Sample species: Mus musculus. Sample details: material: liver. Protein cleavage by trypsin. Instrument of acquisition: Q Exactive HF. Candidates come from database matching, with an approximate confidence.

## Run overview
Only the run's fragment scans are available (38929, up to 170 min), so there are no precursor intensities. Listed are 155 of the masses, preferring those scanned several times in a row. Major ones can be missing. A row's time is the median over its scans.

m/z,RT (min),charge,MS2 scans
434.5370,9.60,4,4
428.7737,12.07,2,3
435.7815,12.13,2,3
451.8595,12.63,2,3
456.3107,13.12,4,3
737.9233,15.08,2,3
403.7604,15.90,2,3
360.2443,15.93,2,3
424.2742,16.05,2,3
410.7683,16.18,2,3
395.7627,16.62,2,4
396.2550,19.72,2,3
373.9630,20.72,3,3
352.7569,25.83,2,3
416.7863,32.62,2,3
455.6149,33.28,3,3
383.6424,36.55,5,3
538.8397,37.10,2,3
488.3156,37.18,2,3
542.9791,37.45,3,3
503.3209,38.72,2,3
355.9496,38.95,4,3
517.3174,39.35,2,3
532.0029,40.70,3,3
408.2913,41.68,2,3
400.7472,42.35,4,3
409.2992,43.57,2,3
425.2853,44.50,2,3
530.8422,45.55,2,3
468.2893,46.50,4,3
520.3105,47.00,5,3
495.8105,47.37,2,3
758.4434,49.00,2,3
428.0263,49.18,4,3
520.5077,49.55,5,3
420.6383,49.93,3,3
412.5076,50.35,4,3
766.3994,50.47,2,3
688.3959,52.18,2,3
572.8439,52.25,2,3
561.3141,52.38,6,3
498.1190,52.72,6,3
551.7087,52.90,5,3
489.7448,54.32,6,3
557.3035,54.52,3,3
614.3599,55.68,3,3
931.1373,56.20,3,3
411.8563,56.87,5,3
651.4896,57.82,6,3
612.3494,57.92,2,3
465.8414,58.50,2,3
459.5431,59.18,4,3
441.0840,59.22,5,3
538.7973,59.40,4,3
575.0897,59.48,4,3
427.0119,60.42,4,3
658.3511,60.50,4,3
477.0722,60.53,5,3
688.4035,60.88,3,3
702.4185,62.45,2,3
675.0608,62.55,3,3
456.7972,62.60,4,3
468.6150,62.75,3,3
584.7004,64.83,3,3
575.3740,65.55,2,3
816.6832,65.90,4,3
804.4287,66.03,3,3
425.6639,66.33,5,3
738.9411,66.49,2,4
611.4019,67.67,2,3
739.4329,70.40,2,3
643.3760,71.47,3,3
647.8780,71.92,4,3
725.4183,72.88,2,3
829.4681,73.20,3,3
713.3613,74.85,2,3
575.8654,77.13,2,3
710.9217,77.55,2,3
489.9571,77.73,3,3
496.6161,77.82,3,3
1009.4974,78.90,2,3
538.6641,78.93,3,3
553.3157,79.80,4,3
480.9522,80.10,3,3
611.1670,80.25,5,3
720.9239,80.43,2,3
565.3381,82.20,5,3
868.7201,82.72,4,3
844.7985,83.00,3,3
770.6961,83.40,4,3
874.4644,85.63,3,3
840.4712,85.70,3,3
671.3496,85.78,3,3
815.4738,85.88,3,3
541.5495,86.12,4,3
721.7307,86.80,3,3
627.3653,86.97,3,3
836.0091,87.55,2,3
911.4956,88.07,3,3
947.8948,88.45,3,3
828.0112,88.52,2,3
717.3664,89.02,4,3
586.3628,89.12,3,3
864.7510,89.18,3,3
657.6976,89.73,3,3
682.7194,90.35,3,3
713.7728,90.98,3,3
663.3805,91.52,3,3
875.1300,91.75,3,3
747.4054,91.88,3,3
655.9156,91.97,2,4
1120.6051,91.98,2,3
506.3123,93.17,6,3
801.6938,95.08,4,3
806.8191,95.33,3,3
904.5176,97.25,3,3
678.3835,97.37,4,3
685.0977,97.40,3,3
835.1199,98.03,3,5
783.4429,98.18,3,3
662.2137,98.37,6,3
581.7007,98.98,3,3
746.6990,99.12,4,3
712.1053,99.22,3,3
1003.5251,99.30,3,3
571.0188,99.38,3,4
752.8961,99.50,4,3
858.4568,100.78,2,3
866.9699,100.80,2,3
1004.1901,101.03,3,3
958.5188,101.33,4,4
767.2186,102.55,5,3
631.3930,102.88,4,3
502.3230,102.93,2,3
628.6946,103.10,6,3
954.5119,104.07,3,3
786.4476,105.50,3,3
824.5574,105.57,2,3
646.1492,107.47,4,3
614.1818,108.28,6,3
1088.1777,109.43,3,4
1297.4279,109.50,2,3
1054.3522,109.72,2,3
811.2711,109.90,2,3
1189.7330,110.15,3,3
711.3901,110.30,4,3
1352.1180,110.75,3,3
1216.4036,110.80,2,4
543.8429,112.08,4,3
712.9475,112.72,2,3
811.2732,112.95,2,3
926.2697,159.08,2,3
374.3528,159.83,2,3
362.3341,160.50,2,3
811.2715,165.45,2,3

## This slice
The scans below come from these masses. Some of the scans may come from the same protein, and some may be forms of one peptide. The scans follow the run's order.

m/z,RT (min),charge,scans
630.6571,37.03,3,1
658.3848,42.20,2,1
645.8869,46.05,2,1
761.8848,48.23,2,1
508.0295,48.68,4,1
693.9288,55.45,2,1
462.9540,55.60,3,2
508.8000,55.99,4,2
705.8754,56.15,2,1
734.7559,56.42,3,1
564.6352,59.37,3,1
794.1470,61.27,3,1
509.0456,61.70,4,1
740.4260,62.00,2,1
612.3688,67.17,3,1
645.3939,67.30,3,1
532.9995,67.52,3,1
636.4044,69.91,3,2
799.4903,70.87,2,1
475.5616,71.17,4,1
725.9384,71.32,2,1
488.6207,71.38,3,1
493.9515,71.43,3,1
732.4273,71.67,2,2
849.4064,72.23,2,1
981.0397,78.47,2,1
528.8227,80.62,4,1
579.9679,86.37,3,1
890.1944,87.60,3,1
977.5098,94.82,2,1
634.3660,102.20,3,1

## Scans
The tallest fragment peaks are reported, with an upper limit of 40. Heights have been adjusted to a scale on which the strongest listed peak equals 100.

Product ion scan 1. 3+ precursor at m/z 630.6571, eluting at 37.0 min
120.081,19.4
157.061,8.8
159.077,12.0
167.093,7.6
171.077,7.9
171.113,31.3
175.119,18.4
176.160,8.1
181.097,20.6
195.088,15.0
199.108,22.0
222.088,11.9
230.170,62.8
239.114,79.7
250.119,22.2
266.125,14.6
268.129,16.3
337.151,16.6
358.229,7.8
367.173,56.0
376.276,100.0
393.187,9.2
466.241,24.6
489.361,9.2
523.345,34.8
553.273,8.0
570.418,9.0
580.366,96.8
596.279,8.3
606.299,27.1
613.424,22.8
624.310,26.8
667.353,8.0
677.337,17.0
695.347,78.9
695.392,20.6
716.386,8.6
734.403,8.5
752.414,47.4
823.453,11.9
Rank 1: THQVSAAPTSSAGDGFK[TMT6plex]
Confidence: secure, 99%
From: Sterol carrier protein 2 (Scp2, P32020)
Matched peaks: 120.081 = Imm-F, 159.077 = int. SA, 171.113 = int. PT-CO, 181.097 = int. PT-H2O, 199.108 = int. PT, 230.170 = cleaved tag, 239.114 = b2, 266.125 = int. HQ, 367.173 = b3, 376.276 = y1, 466.241 = b4, 523.345 = y2, 553.273 = b5, 580.366 = y3, 606.299 = b6-H2O, 624.310 = b6, 667.353 = a7, 677.337 = b7-H2O, 695.347 = b7, 695.392 = y4, 734.403 = y5-H2O, 752.414 = y5, 823.453 = y6

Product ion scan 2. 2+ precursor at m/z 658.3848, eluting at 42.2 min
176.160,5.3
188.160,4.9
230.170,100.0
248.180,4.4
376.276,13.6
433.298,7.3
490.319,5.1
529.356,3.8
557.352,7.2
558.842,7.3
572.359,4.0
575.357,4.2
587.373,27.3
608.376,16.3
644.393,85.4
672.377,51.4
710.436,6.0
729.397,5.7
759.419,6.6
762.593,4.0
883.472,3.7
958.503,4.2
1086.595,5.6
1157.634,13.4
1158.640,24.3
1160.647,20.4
Rank 1: [TMT6plex]-VK[Succinyl]DGPGGK[TMT6plex]
Confidence: probable, 90%
From: Sterol carrier protein 2 (Scp2, P32020)
Matched peaks: 230.170 = cleaved tag, 376.276 = y1, 433.298 = y2, 490.319 = y3, 529.356 = a2, 557.352 = b2, 587.373 = y4, 644.393 = y5, 672.377 = b3, 729.397 = b4, 759.419 = y6, 883.472 = b6

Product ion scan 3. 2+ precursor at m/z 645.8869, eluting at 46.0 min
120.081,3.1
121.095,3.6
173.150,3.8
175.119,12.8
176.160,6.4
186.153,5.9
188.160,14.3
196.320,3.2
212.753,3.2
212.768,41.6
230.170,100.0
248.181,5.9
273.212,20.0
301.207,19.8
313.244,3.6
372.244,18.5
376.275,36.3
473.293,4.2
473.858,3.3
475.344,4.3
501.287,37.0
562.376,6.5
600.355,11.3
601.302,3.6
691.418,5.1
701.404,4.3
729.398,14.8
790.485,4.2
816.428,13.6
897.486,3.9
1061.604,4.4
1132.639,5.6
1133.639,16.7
Rank 1: [TMT6plex]-AAEVESVK[TMT6plex]
Confidence: secure, 99%
From: Microtubule-associated protein 4 (Map4, P27546)
Matched peaks: 230.170 = cleaved tag, 273.212 = a1, 301.207 = b1, 372.244 = b2, 376.275 = y1, 473.293 = a3, 475.344 = y2, 501.287 = b3, 562.376 = y3, 600.355 = b4, 691.418 = y4, 701.404 = a5, 729.398 = b5, 790.485 = y5, 816.428 = b6, 897.486 = b7-H2O

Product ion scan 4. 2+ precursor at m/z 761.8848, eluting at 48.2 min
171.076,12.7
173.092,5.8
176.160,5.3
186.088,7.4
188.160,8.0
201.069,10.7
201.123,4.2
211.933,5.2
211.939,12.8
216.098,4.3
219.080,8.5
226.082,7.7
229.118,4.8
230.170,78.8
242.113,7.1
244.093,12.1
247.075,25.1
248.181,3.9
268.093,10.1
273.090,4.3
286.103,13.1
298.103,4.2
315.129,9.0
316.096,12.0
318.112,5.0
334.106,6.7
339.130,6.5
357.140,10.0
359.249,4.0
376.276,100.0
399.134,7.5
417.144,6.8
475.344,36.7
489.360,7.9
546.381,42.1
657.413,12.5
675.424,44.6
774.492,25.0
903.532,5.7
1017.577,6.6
Rank 1: MDSTANEVEAVK[TMT6plex]
Confidence: secure, 99%
From: Protein disulfide-isomerase (P4hb, P09103)
Matched peaks: 173.092 = int. TA, 186.088 = int. AN, 201.123 = int. EV-CO, 216.098 = int. NE-CO, 219.080 = a2, 226.082 = int. NE-H2O, 229.118 = int. EV, 230.170 = cleaved tag, 244.093 = int. NE, 247.075 = b2, 315.129 = int. ANE, 316.096 = b3-H2O, 334.106 = b3, 359.249 = y1-NH3, 376.276 = y1, 417.144 = b4-H2O, 475.344 = y2, 546.381 = y3, 657.413 = y4-H2O, 675.424 = y4, 774.492 = y5, 903.532 = y6, 1017.577 = y7

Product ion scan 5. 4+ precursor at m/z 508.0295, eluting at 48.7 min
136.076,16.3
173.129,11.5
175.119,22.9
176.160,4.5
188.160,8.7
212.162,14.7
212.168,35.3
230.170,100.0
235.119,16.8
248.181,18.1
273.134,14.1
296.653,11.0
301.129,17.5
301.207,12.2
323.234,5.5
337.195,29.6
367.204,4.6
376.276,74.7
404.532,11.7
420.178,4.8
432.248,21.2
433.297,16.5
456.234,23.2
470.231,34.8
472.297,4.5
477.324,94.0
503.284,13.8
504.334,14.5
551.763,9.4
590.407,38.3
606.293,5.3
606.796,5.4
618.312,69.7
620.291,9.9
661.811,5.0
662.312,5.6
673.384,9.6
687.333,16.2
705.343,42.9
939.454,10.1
Rank 1: [TMT6plex]-AMADSPHYHTVLTK[TMT6plex]
Confidence: secure, 99%
From: Cystathionine beta-synthase (Cbs, Q91WT9)
Matched peaks: 136.076 = Imm-Y, 230.170 = cleaved tag, 235.119 = int. PH, 273.134 = int. HY-CO, 301.129 = int. HY, 301.207 = b1, 376.276 = y1, 432.248 = b2, 470.231 = b7++, 477.324 = y2, 503.284 = b3, 551.763 = b8++, 590.407 = y3, 618.312 = b4, 620.291 = b9++, 661.811 = b10-H2O++, 662.312 = b10-H2O++ 13C, 687.333 = b5-H2O, 705.343 = b5, 939.454 = b7

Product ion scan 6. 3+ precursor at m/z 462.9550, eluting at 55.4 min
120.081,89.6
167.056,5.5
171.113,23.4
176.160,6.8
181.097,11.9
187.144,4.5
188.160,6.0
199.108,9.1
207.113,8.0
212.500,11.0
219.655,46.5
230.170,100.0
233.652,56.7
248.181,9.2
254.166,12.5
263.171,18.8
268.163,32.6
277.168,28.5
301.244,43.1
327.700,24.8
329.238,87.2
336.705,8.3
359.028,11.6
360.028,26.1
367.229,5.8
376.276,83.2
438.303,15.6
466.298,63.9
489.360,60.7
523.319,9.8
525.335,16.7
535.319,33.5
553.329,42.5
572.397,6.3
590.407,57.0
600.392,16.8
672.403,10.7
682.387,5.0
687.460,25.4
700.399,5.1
Rank 1: [TMT6plex]-VHSFPTLK[TMT6plex]
Confidence: secure, 99%
From: Protein disulfide-isomerase (P4hb, P09103)
Matched peaks: 120.081 = Imm-F, 171.113 = int. PT-CO, 181.097 = int. PT-H2O, 199.108 = int. PT, 230.170 = cleaved tag, 233.652 = b2++, 268.163 = b3-H2O++, 277.168 = b3++, 301.244 = a1, 329.238 = b1, 376.276 = y1, 438.303 = a2, 466.298 = b2, 489.360 = y2, 525.335 = a3, 535.319 = b3-H2O, 553.329 = b3, 572.397 = y3-H2O, 590.407 = y3, 672.403 = a4, 682.387 = b4-H2O, 687.460 = y4, 700.399 = b4

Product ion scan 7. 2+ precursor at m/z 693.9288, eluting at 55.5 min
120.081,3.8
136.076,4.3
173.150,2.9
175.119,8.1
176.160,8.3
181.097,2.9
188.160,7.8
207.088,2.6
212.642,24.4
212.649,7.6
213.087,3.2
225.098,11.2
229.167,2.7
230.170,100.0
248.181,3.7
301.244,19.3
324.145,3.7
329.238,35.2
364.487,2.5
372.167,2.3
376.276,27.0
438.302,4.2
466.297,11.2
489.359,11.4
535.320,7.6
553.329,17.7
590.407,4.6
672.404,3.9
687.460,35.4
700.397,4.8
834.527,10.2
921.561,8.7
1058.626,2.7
The same neutral mass as scan 6, in a different charge state and at about the same time. The peaks in common include that scan's b1, b2, b3, b4, y1, y2, y3 and y4.
Rank 1: [TMT6plex]-VHSFPTLK[TMT6plex]
Confidence: secure, 99%
From: Protein disulfide-isomerase (P4hb, P09103)
Matched peaks: 120.081 = Imm-F, 207.088 = int. HS-H2O, 225.098 = int. HS, 230.170 = cleaved tag, 301.244 = a1, 329.238 = b1, 372.167 = int. HSF, 376.276 = y1, 438.302 = a2, 466.297 = b2, 489.359 = y2, 535.320 = b3-H2O, 553.329 = b3, 590.407 = y3, 672.404 = a4, 687.460 = y4, 700.397 = b4, 834.527 = y5, 921.561 = y6, 1058.626 = y7

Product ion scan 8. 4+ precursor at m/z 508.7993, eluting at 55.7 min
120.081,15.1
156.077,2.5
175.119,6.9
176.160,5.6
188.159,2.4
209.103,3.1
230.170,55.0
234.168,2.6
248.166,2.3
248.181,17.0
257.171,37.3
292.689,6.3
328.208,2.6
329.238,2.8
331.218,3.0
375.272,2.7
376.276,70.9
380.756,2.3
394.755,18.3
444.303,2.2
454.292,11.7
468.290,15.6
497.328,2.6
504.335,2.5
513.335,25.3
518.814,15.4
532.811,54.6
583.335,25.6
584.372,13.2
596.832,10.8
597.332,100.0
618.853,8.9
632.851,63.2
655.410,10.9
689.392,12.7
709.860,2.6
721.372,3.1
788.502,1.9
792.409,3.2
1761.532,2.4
Rank 1: [TMT6plex]-K[TMT6plex]SNFEEALAAHK[TMT6plex]
Confidence: secure, 99%
From: Protein disulfide-isomerase (P4hb, P09103)
Matched peaks: 120.081 = Imm-F, 209.103 = int. AH, 230.170 = cleaved tag, 257.171 = y2++, 292.689 = y3++, 328.208 = y4++, 376.276 = y1, 394.755 = b3++, 468.290 = b4++, 513.335 = y2, 532.811 = b5++, 584.372 = y3, 597.332 = b6++, 632.851 = b7++, 655.410 = y4, 689.392 = b8++, 788.502 = b3

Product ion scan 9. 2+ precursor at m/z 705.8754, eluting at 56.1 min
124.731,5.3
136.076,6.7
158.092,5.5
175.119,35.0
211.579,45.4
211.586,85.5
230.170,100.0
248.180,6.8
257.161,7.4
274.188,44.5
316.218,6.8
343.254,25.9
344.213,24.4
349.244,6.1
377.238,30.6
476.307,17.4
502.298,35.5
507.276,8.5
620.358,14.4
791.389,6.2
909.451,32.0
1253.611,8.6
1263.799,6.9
Rank 1: [TMT6plex]-NYLSSDVEVR
Confidence: secure, 99%
From: Glycerol-3-phosphate dehydrogenase, mitochondrial (Gpd2, Q64521)
Matched peaks: 136.076 = Imm-Y, 158.092 = y1-NH3, 175.119 = y1, 230.170 = cleaved tag, 257.161 = y2-NH3, 274.188 = y2, 316.218 = a1, 344.213 = b1, 502.298 = y4, 507.276 = b2, 620.358 = b3, 791.389 = y7, 909.451 = b6

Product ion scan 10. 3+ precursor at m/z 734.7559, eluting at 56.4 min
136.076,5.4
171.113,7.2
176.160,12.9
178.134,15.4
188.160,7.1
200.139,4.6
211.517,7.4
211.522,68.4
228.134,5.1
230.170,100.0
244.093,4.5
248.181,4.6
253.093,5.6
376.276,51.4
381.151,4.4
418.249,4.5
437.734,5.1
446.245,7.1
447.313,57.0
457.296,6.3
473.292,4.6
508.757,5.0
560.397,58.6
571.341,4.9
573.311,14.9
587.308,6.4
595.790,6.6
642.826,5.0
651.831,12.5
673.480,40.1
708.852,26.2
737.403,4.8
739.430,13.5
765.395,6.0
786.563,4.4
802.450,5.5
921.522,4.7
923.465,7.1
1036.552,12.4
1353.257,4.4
Rank 1: LGETYK[TMT6plex]DHENIIIAK[TMT6plex]
Confidence: secure, 99%
From: Protein disulfide-isomerase (P4hb, P09103)
Matched peaks: 136.076 = Imm-Y, 171.113 = b2, 200.139 = int. NI-CO, 228.134 = int. NI, 230.170 = cleaved tag, 244.093 = int. EN, 253.093 = int. DH, 376.276 = y1, 381.151 = int. HEN, 447.313 = y2, 473.292 = int. K[TMT6plex]D, 560.397 = y3, 587.308 = b8++, 642.826 = b9-H2O++, 651.831 = b9++, 673.480 = y4, 708.852 = b10++, 737.403 = int. TYK[TMT6plex]D, 765.395 = b11++, 786.563 = y5, 921.522 = b6, 1036.552 = b7

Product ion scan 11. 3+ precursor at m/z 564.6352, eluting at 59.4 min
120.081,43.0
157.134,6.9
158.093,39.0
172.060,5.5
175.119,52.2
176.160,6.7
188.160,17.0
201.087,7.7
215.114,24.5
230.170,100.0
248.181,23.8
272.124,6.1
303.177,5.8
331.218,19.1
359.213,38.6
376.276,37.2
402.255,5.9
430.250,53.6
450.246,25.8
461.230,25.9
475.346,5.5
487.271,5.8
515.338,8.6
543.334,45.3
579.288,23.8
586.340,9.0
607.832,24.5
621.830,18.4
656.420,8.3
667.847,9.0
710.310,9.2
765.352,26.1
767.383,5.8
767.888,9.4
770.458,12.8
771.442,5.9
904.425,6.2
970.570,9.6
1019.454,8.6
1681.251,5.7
Rank 1: [TMT6plex]-EALIDRGEEFAGR
Confidence: secure, 99%
From: Cytochrome P450 2C29 (Cyp2c29, Q64458)
Matched peaks: 120.081 = Imm-F, 158.093 = y1-NH3, 175.119 = y1, 215.114 = y2-NH3, 230.170 = cleaved tag, 303.177 = y3, 331.218 = a1, 359.213 = b1, 402.255 = a2, 430.250 = b2, 450.246 = y4, 461.230 = y8++, 515.338 = a3, 543.334 = b3, 579.288 = y5, 621.830 = b9++, 656.420 = b4, 765.352 = y7, 771.442 = b5, 904.425 = y8-NH3, 1019.454 = y9-NH3

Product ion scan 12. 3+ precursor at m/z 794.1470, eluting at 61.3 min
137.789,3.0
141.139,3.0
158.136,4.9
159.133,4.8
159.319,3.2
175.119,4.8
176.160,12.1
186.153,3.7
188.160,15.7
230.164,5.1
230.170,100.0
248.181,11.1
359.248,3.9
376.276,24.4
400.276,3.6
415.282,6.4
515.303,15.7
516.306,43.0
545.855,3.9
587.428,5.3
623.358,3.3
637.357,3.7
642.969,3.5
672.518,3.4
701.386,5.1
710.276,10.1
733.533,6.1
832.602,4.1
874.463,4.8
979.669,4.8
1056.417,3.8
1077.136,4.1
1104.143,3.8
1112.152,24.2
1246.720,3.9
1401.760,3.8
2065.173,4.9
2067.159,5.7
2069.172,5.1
Rank 1: [TMT6plex]-K[TMT6plex]LEEEGEQFVK[TMT6plex]K[TMT6plex]
Confidence: secure, 99%
From: Sterol carrier protein 2 (Scp2, P32020)
Matched peaks: 230.170 = cleaved tag, 359.248 = y1-NH3, 376.276 = y1, 415.282 = b3++, 545.855 = y5-NH3++, 587.428 = b1, 637.357 = b7++, 672.518 = a2, 701.386 = b8++, 733.533 = y2, 832.602 = y3, 979.669 = y4, 1401.760 = b8

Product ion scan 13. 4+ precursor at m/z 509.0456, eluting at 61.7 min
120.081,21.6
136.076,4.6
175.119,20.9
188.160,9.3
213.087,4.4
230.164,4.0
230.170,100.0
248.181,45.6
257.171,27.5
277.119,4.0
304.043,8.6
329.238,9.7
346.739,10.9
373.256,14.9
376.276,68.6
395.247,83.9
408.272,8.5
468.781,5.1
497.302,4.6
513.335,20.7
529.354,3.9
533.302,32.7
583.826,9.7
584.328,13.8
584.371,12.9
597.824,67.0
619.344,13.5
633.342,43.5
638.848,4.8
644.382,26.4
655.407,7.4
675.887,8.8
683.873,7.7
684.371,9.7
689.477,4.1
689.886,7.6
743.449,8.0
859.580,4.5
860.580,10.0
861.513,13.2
Relative to scan 8, the neutral mass is about 0.99 Da heavier. Recurring here: scan 8's y1, y2, y2++, y3 and y4. Shifted by that mass, divided by the ion's charge: that scan's b3++ to 395.247, b4++ to 468.781, b5++ to 533.302, b6++ to 597.824, b7++ to 633.342.
Rank 1: [TMT6plex]-K[TMT6plex]SN[Deamidated]FEEALAAHK[TMT6plex]
Confidence: secure, 98%
From: Protein disulfide-isomerase (P4hb, P09103)
Matched peaks: 120.081 = Imm-F, 230.170 = cleaved tag, 257.171 = y2++, 277.119 = int. FE, 376.276 = y1, 395.247 = b3++, 468.781 = b4++, 513.335 = y2, 533.302 = b5++, 584.371 = y3, 597.824 = b6++, 633.342 = b7++, 655.407 = y4, 689.886 = b8++

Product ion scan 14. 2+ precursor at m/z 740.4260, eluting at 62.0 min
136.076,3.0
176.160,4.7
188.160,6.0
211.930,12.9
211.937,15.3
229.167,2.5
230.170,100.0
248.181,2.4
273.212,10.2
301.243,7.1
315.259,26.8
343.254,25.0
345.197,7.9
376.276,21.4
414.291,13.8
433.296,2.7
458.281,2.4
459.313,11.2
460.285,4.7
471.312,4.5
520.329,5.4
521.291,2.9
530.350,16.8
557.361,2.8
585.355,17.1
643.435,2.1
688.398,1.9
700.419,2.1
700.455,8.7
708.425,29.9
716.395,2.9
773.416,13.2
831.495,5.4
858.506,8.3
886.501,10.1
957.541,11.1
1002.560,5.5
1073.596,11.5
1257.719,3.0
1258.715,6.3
Rank 1: [TMT6plex]-IAGNMGLAM[Oxidation]K[TMT6plex]
Confidence: secure, 99%
From: Sterol carrier protein 2 (Scp2, P32020)
Matched peaks: 230.170 = cleaved tag, 315.259 = a1, 343.254 = b1, 376.276 = y1, 414.291 = b2, 459.313 = y2-CH4SO, 471.312 = b3, 530.350 = y3-CH4SO, 557.361 = a4, 585.355 = b4, 643.435 = y4-CH4SO, 688.398 = a5, 700.455 = y5-CH4SO, 708.425 = parent-CH4SO++, 716.395 = b5, 773.416 = b6, 831.495 = y6-CH4SO, 858.506 = a7, 886.501 = b7, 957.541 = b8, 1002.560 = y8-CH4SO, 1073.596 = y9-CH4SO

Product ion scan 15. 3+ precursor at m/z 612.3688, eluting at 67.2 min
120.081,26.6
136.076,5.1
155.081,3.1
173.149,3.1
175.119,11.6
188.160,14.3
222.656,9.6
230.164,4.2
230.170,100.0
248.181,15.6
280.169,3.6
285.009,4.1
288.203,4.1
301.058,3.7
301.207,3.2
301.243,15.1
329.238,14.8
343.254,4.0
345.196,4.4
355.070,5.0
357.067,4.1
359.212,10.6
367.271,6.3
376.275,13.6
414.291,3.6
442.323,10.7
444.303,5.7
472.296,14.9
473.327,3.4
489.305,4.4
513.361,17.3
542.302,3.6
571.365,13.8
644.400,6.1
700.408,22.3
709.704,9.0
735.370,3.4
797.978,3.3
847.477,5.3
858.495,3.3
Rank 1: no reliable match

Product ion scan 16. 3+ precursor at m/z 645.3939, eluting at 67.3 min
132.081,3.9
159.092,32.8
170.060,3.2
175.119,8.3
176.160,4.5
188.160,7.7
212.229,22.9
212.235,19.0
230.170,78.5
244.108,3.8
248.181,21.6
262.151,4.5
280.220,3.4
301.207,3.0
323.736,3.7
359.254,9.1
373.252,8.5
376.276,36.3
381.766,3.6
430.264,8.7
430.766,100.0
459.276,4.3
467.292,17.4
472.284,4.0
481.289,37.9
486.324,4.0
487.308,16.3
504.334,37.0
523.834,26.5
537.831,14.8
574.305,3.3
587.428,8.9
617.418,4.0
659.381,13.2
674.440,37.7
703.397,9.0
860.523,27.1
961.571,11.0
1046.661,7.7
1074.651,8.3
Rank 1: [TMT6plex]-K[TMT6plex]SADTLWGIQK[TMT6plex]
Confidence: secure, 99%
From: L-lactate dehydrogenase A chain (Ldha, P06151)
Matched peaks: 159.092 = Imm-W, 230.170 = cleaved tag, 244.108 = int. WG, 373.252 = b3++, 376.276 = y1, 430.766 = b4++, 472.284 = b5-H2O++, 481.289 = b5++, 486.324 = y2-H2O, 487.308 = y6++, 504.334 = y2, 537.831 = b6++, 587.428 = b1, 617.418 = y3, 659.381 = b8++, 674.440 = y4, 860.523 = b4, 961.571 = b5, 1046.661 = a6, 1074.651 = b6

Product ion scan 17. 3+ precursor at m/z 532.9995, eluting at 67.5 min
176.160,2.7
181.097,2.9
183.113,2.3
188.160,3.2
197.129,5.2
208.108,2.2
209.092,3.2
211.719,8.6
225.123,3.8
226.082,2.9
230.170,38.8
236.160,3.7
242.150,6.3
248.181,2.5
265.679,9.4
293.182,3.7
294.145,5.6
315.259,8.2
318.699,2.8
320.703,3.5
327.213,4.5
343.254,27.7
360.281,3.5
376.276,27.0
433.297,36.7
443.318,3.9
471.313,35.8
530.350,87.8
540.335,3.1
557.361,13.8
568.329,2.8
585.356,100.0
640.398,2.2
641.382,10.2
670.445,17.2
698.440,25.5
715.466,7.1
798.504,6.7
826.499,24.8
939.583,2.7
Rank 1: [TMT6plex]-LQNLQLQPGK[TMT6plex]
Confidence: secure, 99%
From: Sterol carrier protein 2 (Scp2, P32020)
Matched peaks: 230.170 = cleaved tag, 242.150 = int. LQ, 265.679 = y3++, 315.259 = a1, 343.254 = b1, 376.276 = y1, 433.297 = y2, 443.318 = a2, 471.313 = b2, 530.350 = y3, 557.361 = a3, 568.329 = b3-NH3, 585.356 = b3, 640.398 = y4-H2O, 641.382 = y4-NH3, 670.445 = a4, 698.440 = b4, 798.504 = a5, 826.499 = b5, 939.583 = b6

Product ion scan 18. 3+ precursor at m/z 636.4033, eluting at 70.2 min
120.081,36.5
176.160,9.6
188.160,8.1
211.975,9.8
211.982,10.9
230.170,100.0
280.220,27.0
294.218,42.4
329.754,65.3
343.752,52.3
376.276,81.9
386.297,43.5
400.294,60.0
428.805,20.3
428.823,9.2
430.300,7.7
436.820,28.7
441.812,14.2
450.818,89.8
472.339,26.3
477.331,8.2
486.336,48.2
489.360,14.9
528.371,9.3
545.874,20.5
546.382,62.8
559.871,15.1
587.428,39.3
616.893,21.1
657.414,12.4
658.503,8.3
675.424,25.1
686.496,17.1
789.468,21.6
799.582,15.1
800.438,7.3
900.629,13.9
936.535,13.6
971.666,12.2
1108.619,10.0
Rank 1: [TMT6plex]-K[TMT6plex]VITAFNEGLK[TMT6plex]
Confidence: secure, 99%
From: Hemoglobin subunit beta-2 (Hbb-b2, P02089) (or a close relative)
Matched peaks: 120.081 = Imm-F, 230.170 = cleaved tag, 294.218 = b1++, 343.752 = b2++, 376.276 = y1, 400.294 = b3++, 441.812 = b4-H2O++, 450.818 = b4++, 477.331 = b5-H2O++, 486.336 = b5++, 489.360 = y2, 528.371 = y3-H2O, 546.382 = y3, 559.871 = b6++, 587.428 = b1, 616.893 = b7++, 657.414 = y4-H2O, 658.503 = a2, 675.424 = y4, 686.496 = b2, 789.468 = y5, 799.582 = b3, 900.629 = b4, 936.535 = y6, 971.666 = b5, 1108.619 = y8

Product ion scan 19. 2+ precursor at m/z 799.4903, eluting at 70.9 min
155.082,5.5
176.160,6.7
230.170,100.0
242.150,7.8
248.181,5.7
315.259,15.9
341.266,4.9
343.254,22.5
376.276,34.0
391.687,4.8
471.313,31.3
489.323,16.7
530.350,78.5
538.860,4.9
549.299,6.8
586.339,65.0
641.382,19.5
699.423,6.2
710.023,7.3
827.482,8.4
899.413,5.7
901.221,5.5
Compared with scan 17, the neutral mass is about 0.99 Da heavier. The peaks in common include that scan's b1, b2, y1 and y3. Moved by the same mass: scan 17's b3 to 586.339, b4 to 699.423, b5 to 827.482.
Rank 1: [TMT6plex]-LQN[Deamidated]LQLQPGK[TMT6plex]
Confidence: secure, 99%
From: Sterol carrier protein 2 (Scp2, P32020)
Matched peaks: 155.082 = int. PG, 230.170 = cleaved tag, 242.150 = int. LQ, 315.259 = a1, 343.254 = b1, 376.276 = y1, 471.313 = b2, 530.350 = y3, 586.339 = b3, 641.382 = y4-NH3, 699.423 = b4, 827.482 = b5

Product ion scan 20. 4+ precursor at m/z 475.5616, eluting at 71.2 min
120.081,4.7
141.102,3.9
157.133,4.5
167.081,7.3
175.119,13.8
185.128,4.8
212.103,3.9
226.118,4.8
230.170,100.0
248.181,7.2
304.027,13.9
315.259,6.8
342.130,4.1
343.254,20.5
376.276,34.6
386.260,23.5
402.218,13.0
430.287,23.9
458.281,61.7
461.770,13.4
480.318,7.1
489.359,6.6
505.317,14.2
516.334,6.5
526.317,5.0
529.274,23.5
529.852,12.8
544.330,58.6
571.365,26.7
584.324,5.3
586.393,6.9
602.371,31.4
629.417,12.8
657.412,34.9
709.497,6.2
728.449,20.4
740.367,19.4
Rank 1: [TMT6plex]-LSNLALVK[TMT6plex]PEK[TMT6plex]
Confidence: secure, 99%
From: Programmed cell death protein 5 (Pdcd5, P56812)
Matched peaks: 157.133 = int. LA-CO, 185.128 = int. LA, 230.170 = cleaved tag, 315.259 = a1, 343.254 = b1, 376.276 = y1, 430.287 = b2, 480.318 = y4++, 505.317 = y2, 516.334 = a3, 526.317 = b3-H2O, 529.852 = y5++, 544.330 = b3, 586.393 = y6++, 602.371 = y3, 629.417 = a4, 657.412 = b4, 728.449 = b5

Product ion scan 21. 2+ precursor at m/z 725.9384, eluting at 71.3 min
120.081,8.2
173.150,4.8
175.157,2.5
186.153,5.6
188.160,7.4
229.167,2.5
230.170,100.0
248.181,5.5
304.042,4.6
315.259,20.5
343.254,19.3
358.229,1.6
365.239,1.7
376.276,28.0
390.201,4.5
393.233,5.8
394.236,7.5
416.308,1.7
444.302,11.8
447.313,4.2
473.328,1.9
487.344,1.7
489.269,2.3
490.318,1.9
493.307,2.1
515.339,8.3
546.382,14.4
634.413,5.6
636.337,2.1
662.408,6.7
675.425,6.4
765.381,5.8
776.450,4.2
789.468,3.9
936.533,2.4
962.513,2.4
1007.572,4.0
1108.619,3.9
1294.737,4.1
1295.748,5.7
Compared with scan 18, the neutral mass is about 456.33 Da lighter. Shared peaks include that scan's y1, y3, y4, y5, y6 and y8. Moved by the same mass: scan 18's b3 to 343.254 (b1 here), b4 to 444.302 (b2 here), b5 to 515.339 (b3 here).
Rank 1: [TMT6plex]-ITAFNEGLK[TMT6plex]
Confidence: secure, 99%
From: Hemoglobin subunit beta-2 (Hbb-b2, P02089) (or a close relative)
Matched peaks: 120.081 = Imm-F, 230.170 = cleaved tag, 315.259 = a1, 343.254 = b1, 376.276 = y1, 416.308 = a2, 444.302 = b2, 487.344 = a3, 515.339 = b3, 546.382 = y3, 634.413 = a4, 662.408 = b4, 675.425 = y4, 776.450 = b5, 789.468 = y5, 936.533 = y6, 962.513 = b7, 1007.572 = y7, 1108.619 = y8

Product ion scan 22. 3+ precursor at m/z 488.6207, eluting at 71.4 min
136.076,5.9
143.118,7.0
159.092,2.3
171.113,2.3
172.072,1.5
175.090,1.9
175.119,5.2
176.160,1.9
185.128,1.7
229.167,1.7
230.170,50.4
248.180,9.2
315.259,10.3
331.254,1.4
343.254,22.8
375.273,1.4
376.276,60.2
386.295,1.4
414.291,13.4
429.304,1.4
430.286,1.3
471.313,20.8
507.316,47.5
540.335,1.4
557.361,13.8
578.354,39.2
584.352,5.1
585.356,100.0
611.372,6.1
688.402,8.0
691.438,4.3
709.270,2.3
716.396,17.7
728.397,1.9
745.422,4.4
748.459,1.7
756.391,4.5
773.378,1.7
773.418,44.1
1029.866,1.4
Relative to scan 14, this peptide measures about 16.00 Da lighter. Shared peaks include scan 14's b1, b2, b3, b4, b5, b6 and y1.
Rank 1: [TMT6plex]-IAGNMGLAMK[TMT6plex]
Confidence: secure, 99%
From: Sterol carrier protein 2 (Scp2, P32020)
Matched peaks: 143.118 = int. GL-CO, 171.113 = int. GL, 172.072 = int. GN, 185.128 = int. LA, 230.170 = cleaved tag, 315.259 = a1, 343.254 = b1, 376.276 = y1, 386.295 = a2, 414.291 = b2, 471.313 = b3, 507.316 = y2, 557.361 = a4, 578.354 = y3, 585.356 = b4, 688.402 = a5, 691.438 = y4, 716.396 = b5, 745.422 = a6, 748.459 = y5, 756.391 = b6-NH3, 773.418 = b6

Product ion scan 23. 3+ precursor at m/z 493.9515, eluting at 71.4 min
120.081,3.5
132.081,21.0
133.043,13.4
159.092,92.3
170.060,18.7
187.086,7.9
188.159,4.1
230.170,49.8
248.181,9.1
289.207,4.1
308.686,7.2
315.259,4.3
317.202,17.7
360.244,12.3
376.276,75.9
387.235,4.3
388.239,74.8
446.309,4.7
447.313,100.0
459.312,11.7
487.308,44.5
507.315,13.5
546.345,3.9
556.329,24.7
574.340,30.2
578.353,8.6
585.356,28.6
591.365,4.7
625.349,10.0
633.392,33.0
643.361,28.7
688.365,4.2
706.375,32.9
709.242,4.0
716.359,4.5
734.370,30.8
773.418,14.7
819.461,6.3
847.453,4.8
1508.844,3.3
Rank 1: [TMT6plex]-SAVSC[Carbamidomethyl]LWAK[TMT6plex]
Confidence: secure, 99%
From: Hemoglobin subunit beta-2 (Hbb-b2, P02089) (or a close relative)
Matched peaks: 133.043 = Imm-C(cam), 159.092 = Imm-W, 230.170 = cleaved tag, 289.207 = a1, 308.686 = y3-NH3++, 317.202 = b1, 360.244 = a2, 376.276 = y1, 388.239 = b2, 447.313 = y2, 459.312 = a3, 487.308 = b3, 546.345 = a4, 556.329 = b4-H2O, 574.340 = b4, 633.392 = y3, 706.375 = a5, 716.359 = b5-H2O, 734.370 = b5, 819.461 = a6, 847.453 = b6

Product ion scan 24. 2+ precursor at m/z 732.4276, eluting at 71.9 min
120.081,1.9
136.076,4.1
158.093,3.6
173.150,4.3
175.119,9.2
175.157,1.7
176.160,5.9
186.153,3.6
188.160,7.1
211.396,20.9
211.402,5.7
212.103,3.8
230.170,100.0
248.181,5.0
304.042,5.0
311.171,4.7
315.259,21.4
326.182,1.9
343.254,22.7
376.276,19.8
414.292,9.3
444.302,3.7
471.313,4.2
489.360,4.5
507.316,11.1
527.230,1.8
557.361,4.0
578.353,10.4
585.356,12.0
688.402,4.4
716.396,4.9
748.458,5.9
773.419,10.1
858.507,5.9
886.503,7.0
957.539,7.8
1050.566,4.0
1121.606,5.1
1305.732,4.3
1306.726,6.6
Same neutral mass as scan 22, in a different charge state. The peaks in common include that scan's b3, b4, b5, b6, y1, y2, y3 and y5.
Rank 1: [TMT6plex]-IAGNMGLAMK[TMT6plex]
Confidence: secure, 99%
From: Sterol carrier protein 2 (Scp2, P32020)
Matched peaks: 230.170 = cleaved tag, 315.259 = a1, 343.254 = b1, 376.276 = y1, 414.292 = b2, 471.313 = b3, 507.316 = y2, 557.361 = a4, 578.353 = y3, 585.356 = b4, 688.402 = a5, 716.396 = b5, 748.458 = y5, 773.419 = b6, 858.507 = a7, 886.503 = b7, 957.539 = b8, 1050.566 = y8, 1121.606 = y9

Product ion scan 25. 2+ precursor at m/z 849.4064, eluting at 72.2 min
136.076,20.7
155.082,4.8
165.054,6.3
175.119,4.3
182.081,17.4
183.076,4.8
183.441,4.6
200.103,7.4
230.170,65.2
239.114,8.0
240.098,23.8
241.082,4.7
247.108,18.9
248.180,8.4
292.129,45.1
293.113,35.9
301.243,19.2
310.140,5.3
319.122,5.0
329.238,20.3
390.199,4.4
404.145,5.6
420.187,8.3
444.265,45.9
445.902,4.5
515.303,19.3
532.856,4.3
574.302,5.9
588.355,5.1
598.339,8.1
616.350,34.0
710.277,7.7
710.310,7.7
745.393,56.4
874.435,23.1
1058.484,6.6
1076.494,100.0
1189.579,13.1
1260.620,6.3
Rank 1: [TMT6plex]-VDATEESDLAQQY
Confidence: secure, 99%
From: Protein disulfide-isomerase (P4hb, P09103)
Matched peaks: 136.076 = Imm-Y, 182.081 = y1, 200.103 = int. AQ, 230.170 = cleaved tag, 292.129 = y2-H2O, 293.113 = y2-NH3, 301.243 = a1, 310.140 = y2, 329.238 = b1, 420.187 = y3-H2O, 444.265 = b2, 515.303 = b3, 588.355 = a4, 598.339 = b4-H2O, 616.350 = b4, 745.393 = b5, 874.435 = b6, 1058.484 = b8-H2O, 1076.494 = b8, 1189.579 = b9, 1260.620 = b10

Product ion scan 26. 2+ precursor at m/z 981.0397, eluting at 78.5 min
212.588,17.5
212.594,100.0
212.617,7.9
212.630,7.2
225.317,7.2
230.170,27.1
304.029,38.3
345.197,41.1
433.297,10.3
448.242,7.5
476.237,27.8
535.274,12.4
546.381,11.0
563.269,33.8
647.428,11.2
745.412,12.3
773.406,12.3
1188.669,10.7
Rank 1: [TMT6plex]-DMSPLPESEVTLGK[TMT6plex]
Confidence: secure, 99%
From: Microtubule-associated protein 4 (Map4, P27546)
Matched peaks: 230.170 = cleaved tag, 345.197 = b1, 433.297 = y2, 448.242 = a2, 476.237 = b2, 535.274 = a3, 546.381 = y3, 563.269 = b3, 647.428 = y4, 745.412 = a5, 773.406 = b5, 1188.669 = y9

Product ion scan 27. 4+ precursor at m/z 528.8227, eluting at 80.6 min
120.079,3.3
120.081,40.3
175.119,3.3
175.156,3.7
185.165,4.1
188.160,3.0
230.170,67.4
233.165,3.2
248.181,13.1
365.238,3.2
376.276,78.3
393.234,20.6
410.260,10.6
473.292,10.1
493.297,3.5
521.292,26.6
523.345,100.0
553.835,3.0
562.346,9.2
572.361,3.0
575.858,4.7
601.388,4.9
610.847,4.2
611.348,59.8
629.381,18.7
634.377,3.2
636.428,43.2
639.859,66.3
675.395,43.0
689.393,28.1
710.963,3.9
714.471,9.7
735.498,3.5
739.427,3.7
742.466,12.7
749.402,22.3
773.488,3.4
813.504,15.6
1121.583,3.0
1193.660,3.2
Rank 1: [TMT6plex]-YQLDK[TMT6plex]DGVVLFK[TMT6plex]
Confidence: secure, 99%
From: Protein disulfide-isomerase (P4hb, P09103)
Matched peaks: 120.081 = Imm-F, 230.170 = cleaved tag, 365.238 = a1, 376.276 = y1, 393.234 = b1, 473.292 = int. DK[TMT6plex], 493.297 = a2, 521.292 = b2, 523.345 = y2, 553.835 = b5++, 611.348 = b6++, 634.377 = b3, 636.428 = y3, 639.859 = b7++, 689.393 = b8++, 735.498 = y4, 749.402 = b4
Likely co-fragmented peptide: [TMT6plex]-ALTGGIAHLFK[TMT6plex], charge 3, m/z 529.33; its peaks: 572.361 = b4, 629.381 = b5, 742.466 = b6, 773.488 = y4, 813.504 = b7

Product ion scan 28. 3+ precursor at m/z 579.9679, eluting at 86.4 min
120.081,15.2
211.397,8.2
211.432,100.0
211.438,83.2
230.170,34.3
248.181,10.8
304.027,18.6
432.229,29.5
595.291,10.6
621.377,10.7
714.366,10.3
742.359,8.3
Rank 1: [TMT6plex]-SDYFMPFSTGK[TMT6plex]
Confidence: probable, 90%
From: Cytochrome P450 2C29 (Cyp2c29, Q64458) (or a close relative)
Matched peaks: 120.081 = Imm-F, 230.170 = cleaved tag, 432.229 = b2, 595.291 = b3, 621.377 = y4, 714.366 = a4, 742.359 = b4

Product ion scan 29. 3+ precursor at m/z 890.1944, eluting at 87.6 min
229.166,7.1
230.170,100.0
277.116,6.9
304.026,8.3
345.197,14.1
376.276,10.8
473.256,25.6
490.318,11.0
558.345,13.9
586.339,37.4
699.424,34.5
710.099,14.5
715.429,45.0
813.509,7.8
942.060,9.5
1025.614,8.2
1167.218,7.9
Rank 1: [TMT6plex]-DQLIVNLLK[TMT6plex]EEQAPQNK[TMT6plex] picked at isotope +1
Confidence: probable, 85%
Alternatives: none of these (outside chance, 15%)
From: L-lactate dehydrogenase A chain (Ldha, P06151)
Matched peaks: 230.170 = cleaved tag, 345.197 = b1, 376.276 = y1, 473.256 = b2, 490.318 = y2, 558.345 = a3, 586.339 = b3, 699.424 = b4, 715.429 = y4, 1025.614 = b7

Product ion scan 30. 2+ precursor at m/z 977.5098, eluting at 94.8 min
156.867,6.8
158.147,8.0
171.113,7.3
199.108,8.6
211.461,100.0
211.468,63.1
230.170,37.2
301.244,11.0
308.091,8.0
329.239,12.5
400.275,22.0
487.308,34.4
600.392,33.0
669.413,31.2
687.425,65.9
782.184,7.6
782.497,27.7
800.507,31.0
Rank 1: unknown

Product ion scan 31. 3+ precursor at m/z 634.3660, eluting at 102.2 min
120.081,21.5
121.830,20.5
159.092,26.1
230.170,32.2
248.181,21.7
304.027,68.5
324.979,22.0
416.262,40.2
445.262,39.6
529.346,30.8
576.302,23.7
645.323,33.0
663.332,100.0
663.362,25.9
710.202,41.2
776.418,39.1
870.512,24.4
Rank 1: [TMT6plex]-NTMSLLAANNLLAGLR
Confidence: probable, 90%
From: Glyoxylate reductase/hydroxypyruvate reductase (Grhpr, Q91Z53)
Matched peaks: 230.170 = cleaved tag, 416.262 = y4, 445.262 = b2, 529.346 = y5, 576.302 = b3, 645.323 = b4-H2O, 663.332 = b4, 776.418 = b5, 870.512 = y8

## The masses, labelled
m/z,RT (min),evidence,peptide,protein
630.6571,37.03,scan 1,THQVSAAPTSSAGDGFK[TMT6plex],Scp2
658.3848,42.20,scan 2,[TMT6plex]-VK[Succinyl]DGPGGK[TMT6plex],Scp2
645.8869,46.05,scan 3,[TMT6plex]-AAEVESVK[TMT6plex],Map4
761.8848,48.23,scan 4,MDSTANEVEAVK[TMT6plex],P4hb
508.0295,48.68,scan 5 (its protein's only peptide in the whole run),[TMT6plex]-AMADSPHYHTVLTK[TMT6plex],Cbs (rests on one peptide)
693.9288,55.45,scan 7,[TMT6plex]-VHSFPTLK[TMT6plex],P4hb
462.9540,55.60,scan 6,[TMT6plex]-VHSFPTLK[TMT6plex],P4hb
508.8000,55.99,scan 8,[TMT6plex]-K[TMT6plex]SNFEEALAAHK[TMT6plex],P4hb
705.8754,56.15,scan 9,[TMT6plex]-NYLSSDVEVR,Gpd2
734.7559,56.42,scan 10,LGETYK[TMT6plex]DHENIIIAK[TMT6plex],P4hb
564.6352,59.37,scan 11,[TMT6plex]-EALIDRGEEFAGR,Cyp2c29
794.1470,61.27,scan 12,[TMT6plex]-K[TMT6plex]LEEEGEQFVK[TMT6plex]K[TMT6plex],Scp2
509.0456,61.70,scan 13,[TMT6plex]-K[TMT6plex]SN[Deamidated]FEEALAAHK[TMT6plex],P4hb
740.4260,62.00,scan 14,[TMT6plex]-IAGNMGLAM[Oxidation]K[TMT6plex],Scp2
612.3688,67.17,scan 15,unassigned,-
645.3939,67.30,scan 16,[TMT6plex]-K[TMT6plex]SADTLWGIQK[TMT6plex],Ldha
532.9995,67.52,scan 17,[TMT6plex]-LQNLQLQPGK[TMT6plex],Scp2
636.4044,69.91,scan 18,[TMT6plex]-K[TMT6plex]VITAFNEGLK[TMT6plex],Hbb-b2 (or a close relative)
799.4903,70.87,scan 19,[TMT6plex]-LQN[Deamidated]LQLQPGK[TMT6plex],Scp2
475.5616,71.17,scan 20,[TMT6plex]-LSNLALVK[TMT6plex]PEK[TMT6plex],Pdcd5
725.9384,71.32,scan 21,[TMT6plex]-ITAFNEGLK[TMT6plex],Hbb-b2 (or a close relative)
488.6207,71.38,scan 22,[TMT6plex]-IAGNMGLAMK[TMT6plex],Scp2
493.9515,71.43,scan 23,[TMT6plex]-SAVSC[Carbamidomethyl]LWAK[TMT6plex],Hbb-b2 (or a close relative)
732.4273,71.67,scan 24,[TMT6plex]-IAGNMGLAMK[TMT6plex],Scp2
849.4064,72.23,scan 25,[TMT6plex]-VDATEESDLAQQY,P4hb
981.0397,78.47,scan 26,[TMT6plex]-DMSPLPESEVTLGK[TMT6plex],Map4
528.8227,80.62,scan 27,[TMT6plex]-YQLDK[TMT6plex]DGVVLFK[TMT6plex],P4hb
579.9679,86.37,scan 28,[TMT6plex]-SDYFMPFSTGK[TMT6plex],Cyp2c29 (or a close relative)
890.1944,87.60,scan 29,[TMT6plex]-DQLIVNLLK[TMT6plex]EEQAPQNK[TMT6plex] picked at isotope +1,Ldha
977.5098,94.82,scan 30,unassigned,-
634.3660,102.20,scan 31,[TMT6plex]-NTMSLLAANNLLAGLR,Grhpr

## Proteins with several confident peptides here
- Scans 1, 2, 12, 14, 17, 19, 22 and 24: 5 peptides of Sterol carrier protein 2 (Scp2, P32020). These scans cover residues 416-432, 443-454, 463-470 and 525-544 of its 547 residues.
- Scans 3 and 26: 2 peptides of Microtubule-associated protein 4 (Map4, P27546). These scans cover residues 226-233 and 473-486 of its 1125 residues.
- Scans 4, 6, 7, 8, 10, 13, 25 and 27: 6 peptides of Protein disulfide-isomerase (P4hb, P09103). These scans cover residues 33-44, 84-96, 198-209 and 412-446 of its 509 residues.
- Scans 11 and 28: 2 peptides of Cytochrome P450 2C29 (Cyp2c29, Q64458). These scans cover residues 85-97 and 422-432 of its 490 residues. 1 of the peptides could also come from a close relative.
- Scans 16 and 29: 2 peptides of L-lactate dehydrogenase A chain (Ldha, P06151). These scans cover residues 6-22 and 318-328 of its 332 residues.
- Scans 18, 21 and 23: 3 peptides of Hemoglobin subunit beta-2 (Hbb-b2, P02089). These scans cover residues 10-18 and 67-77 of its 147 residues.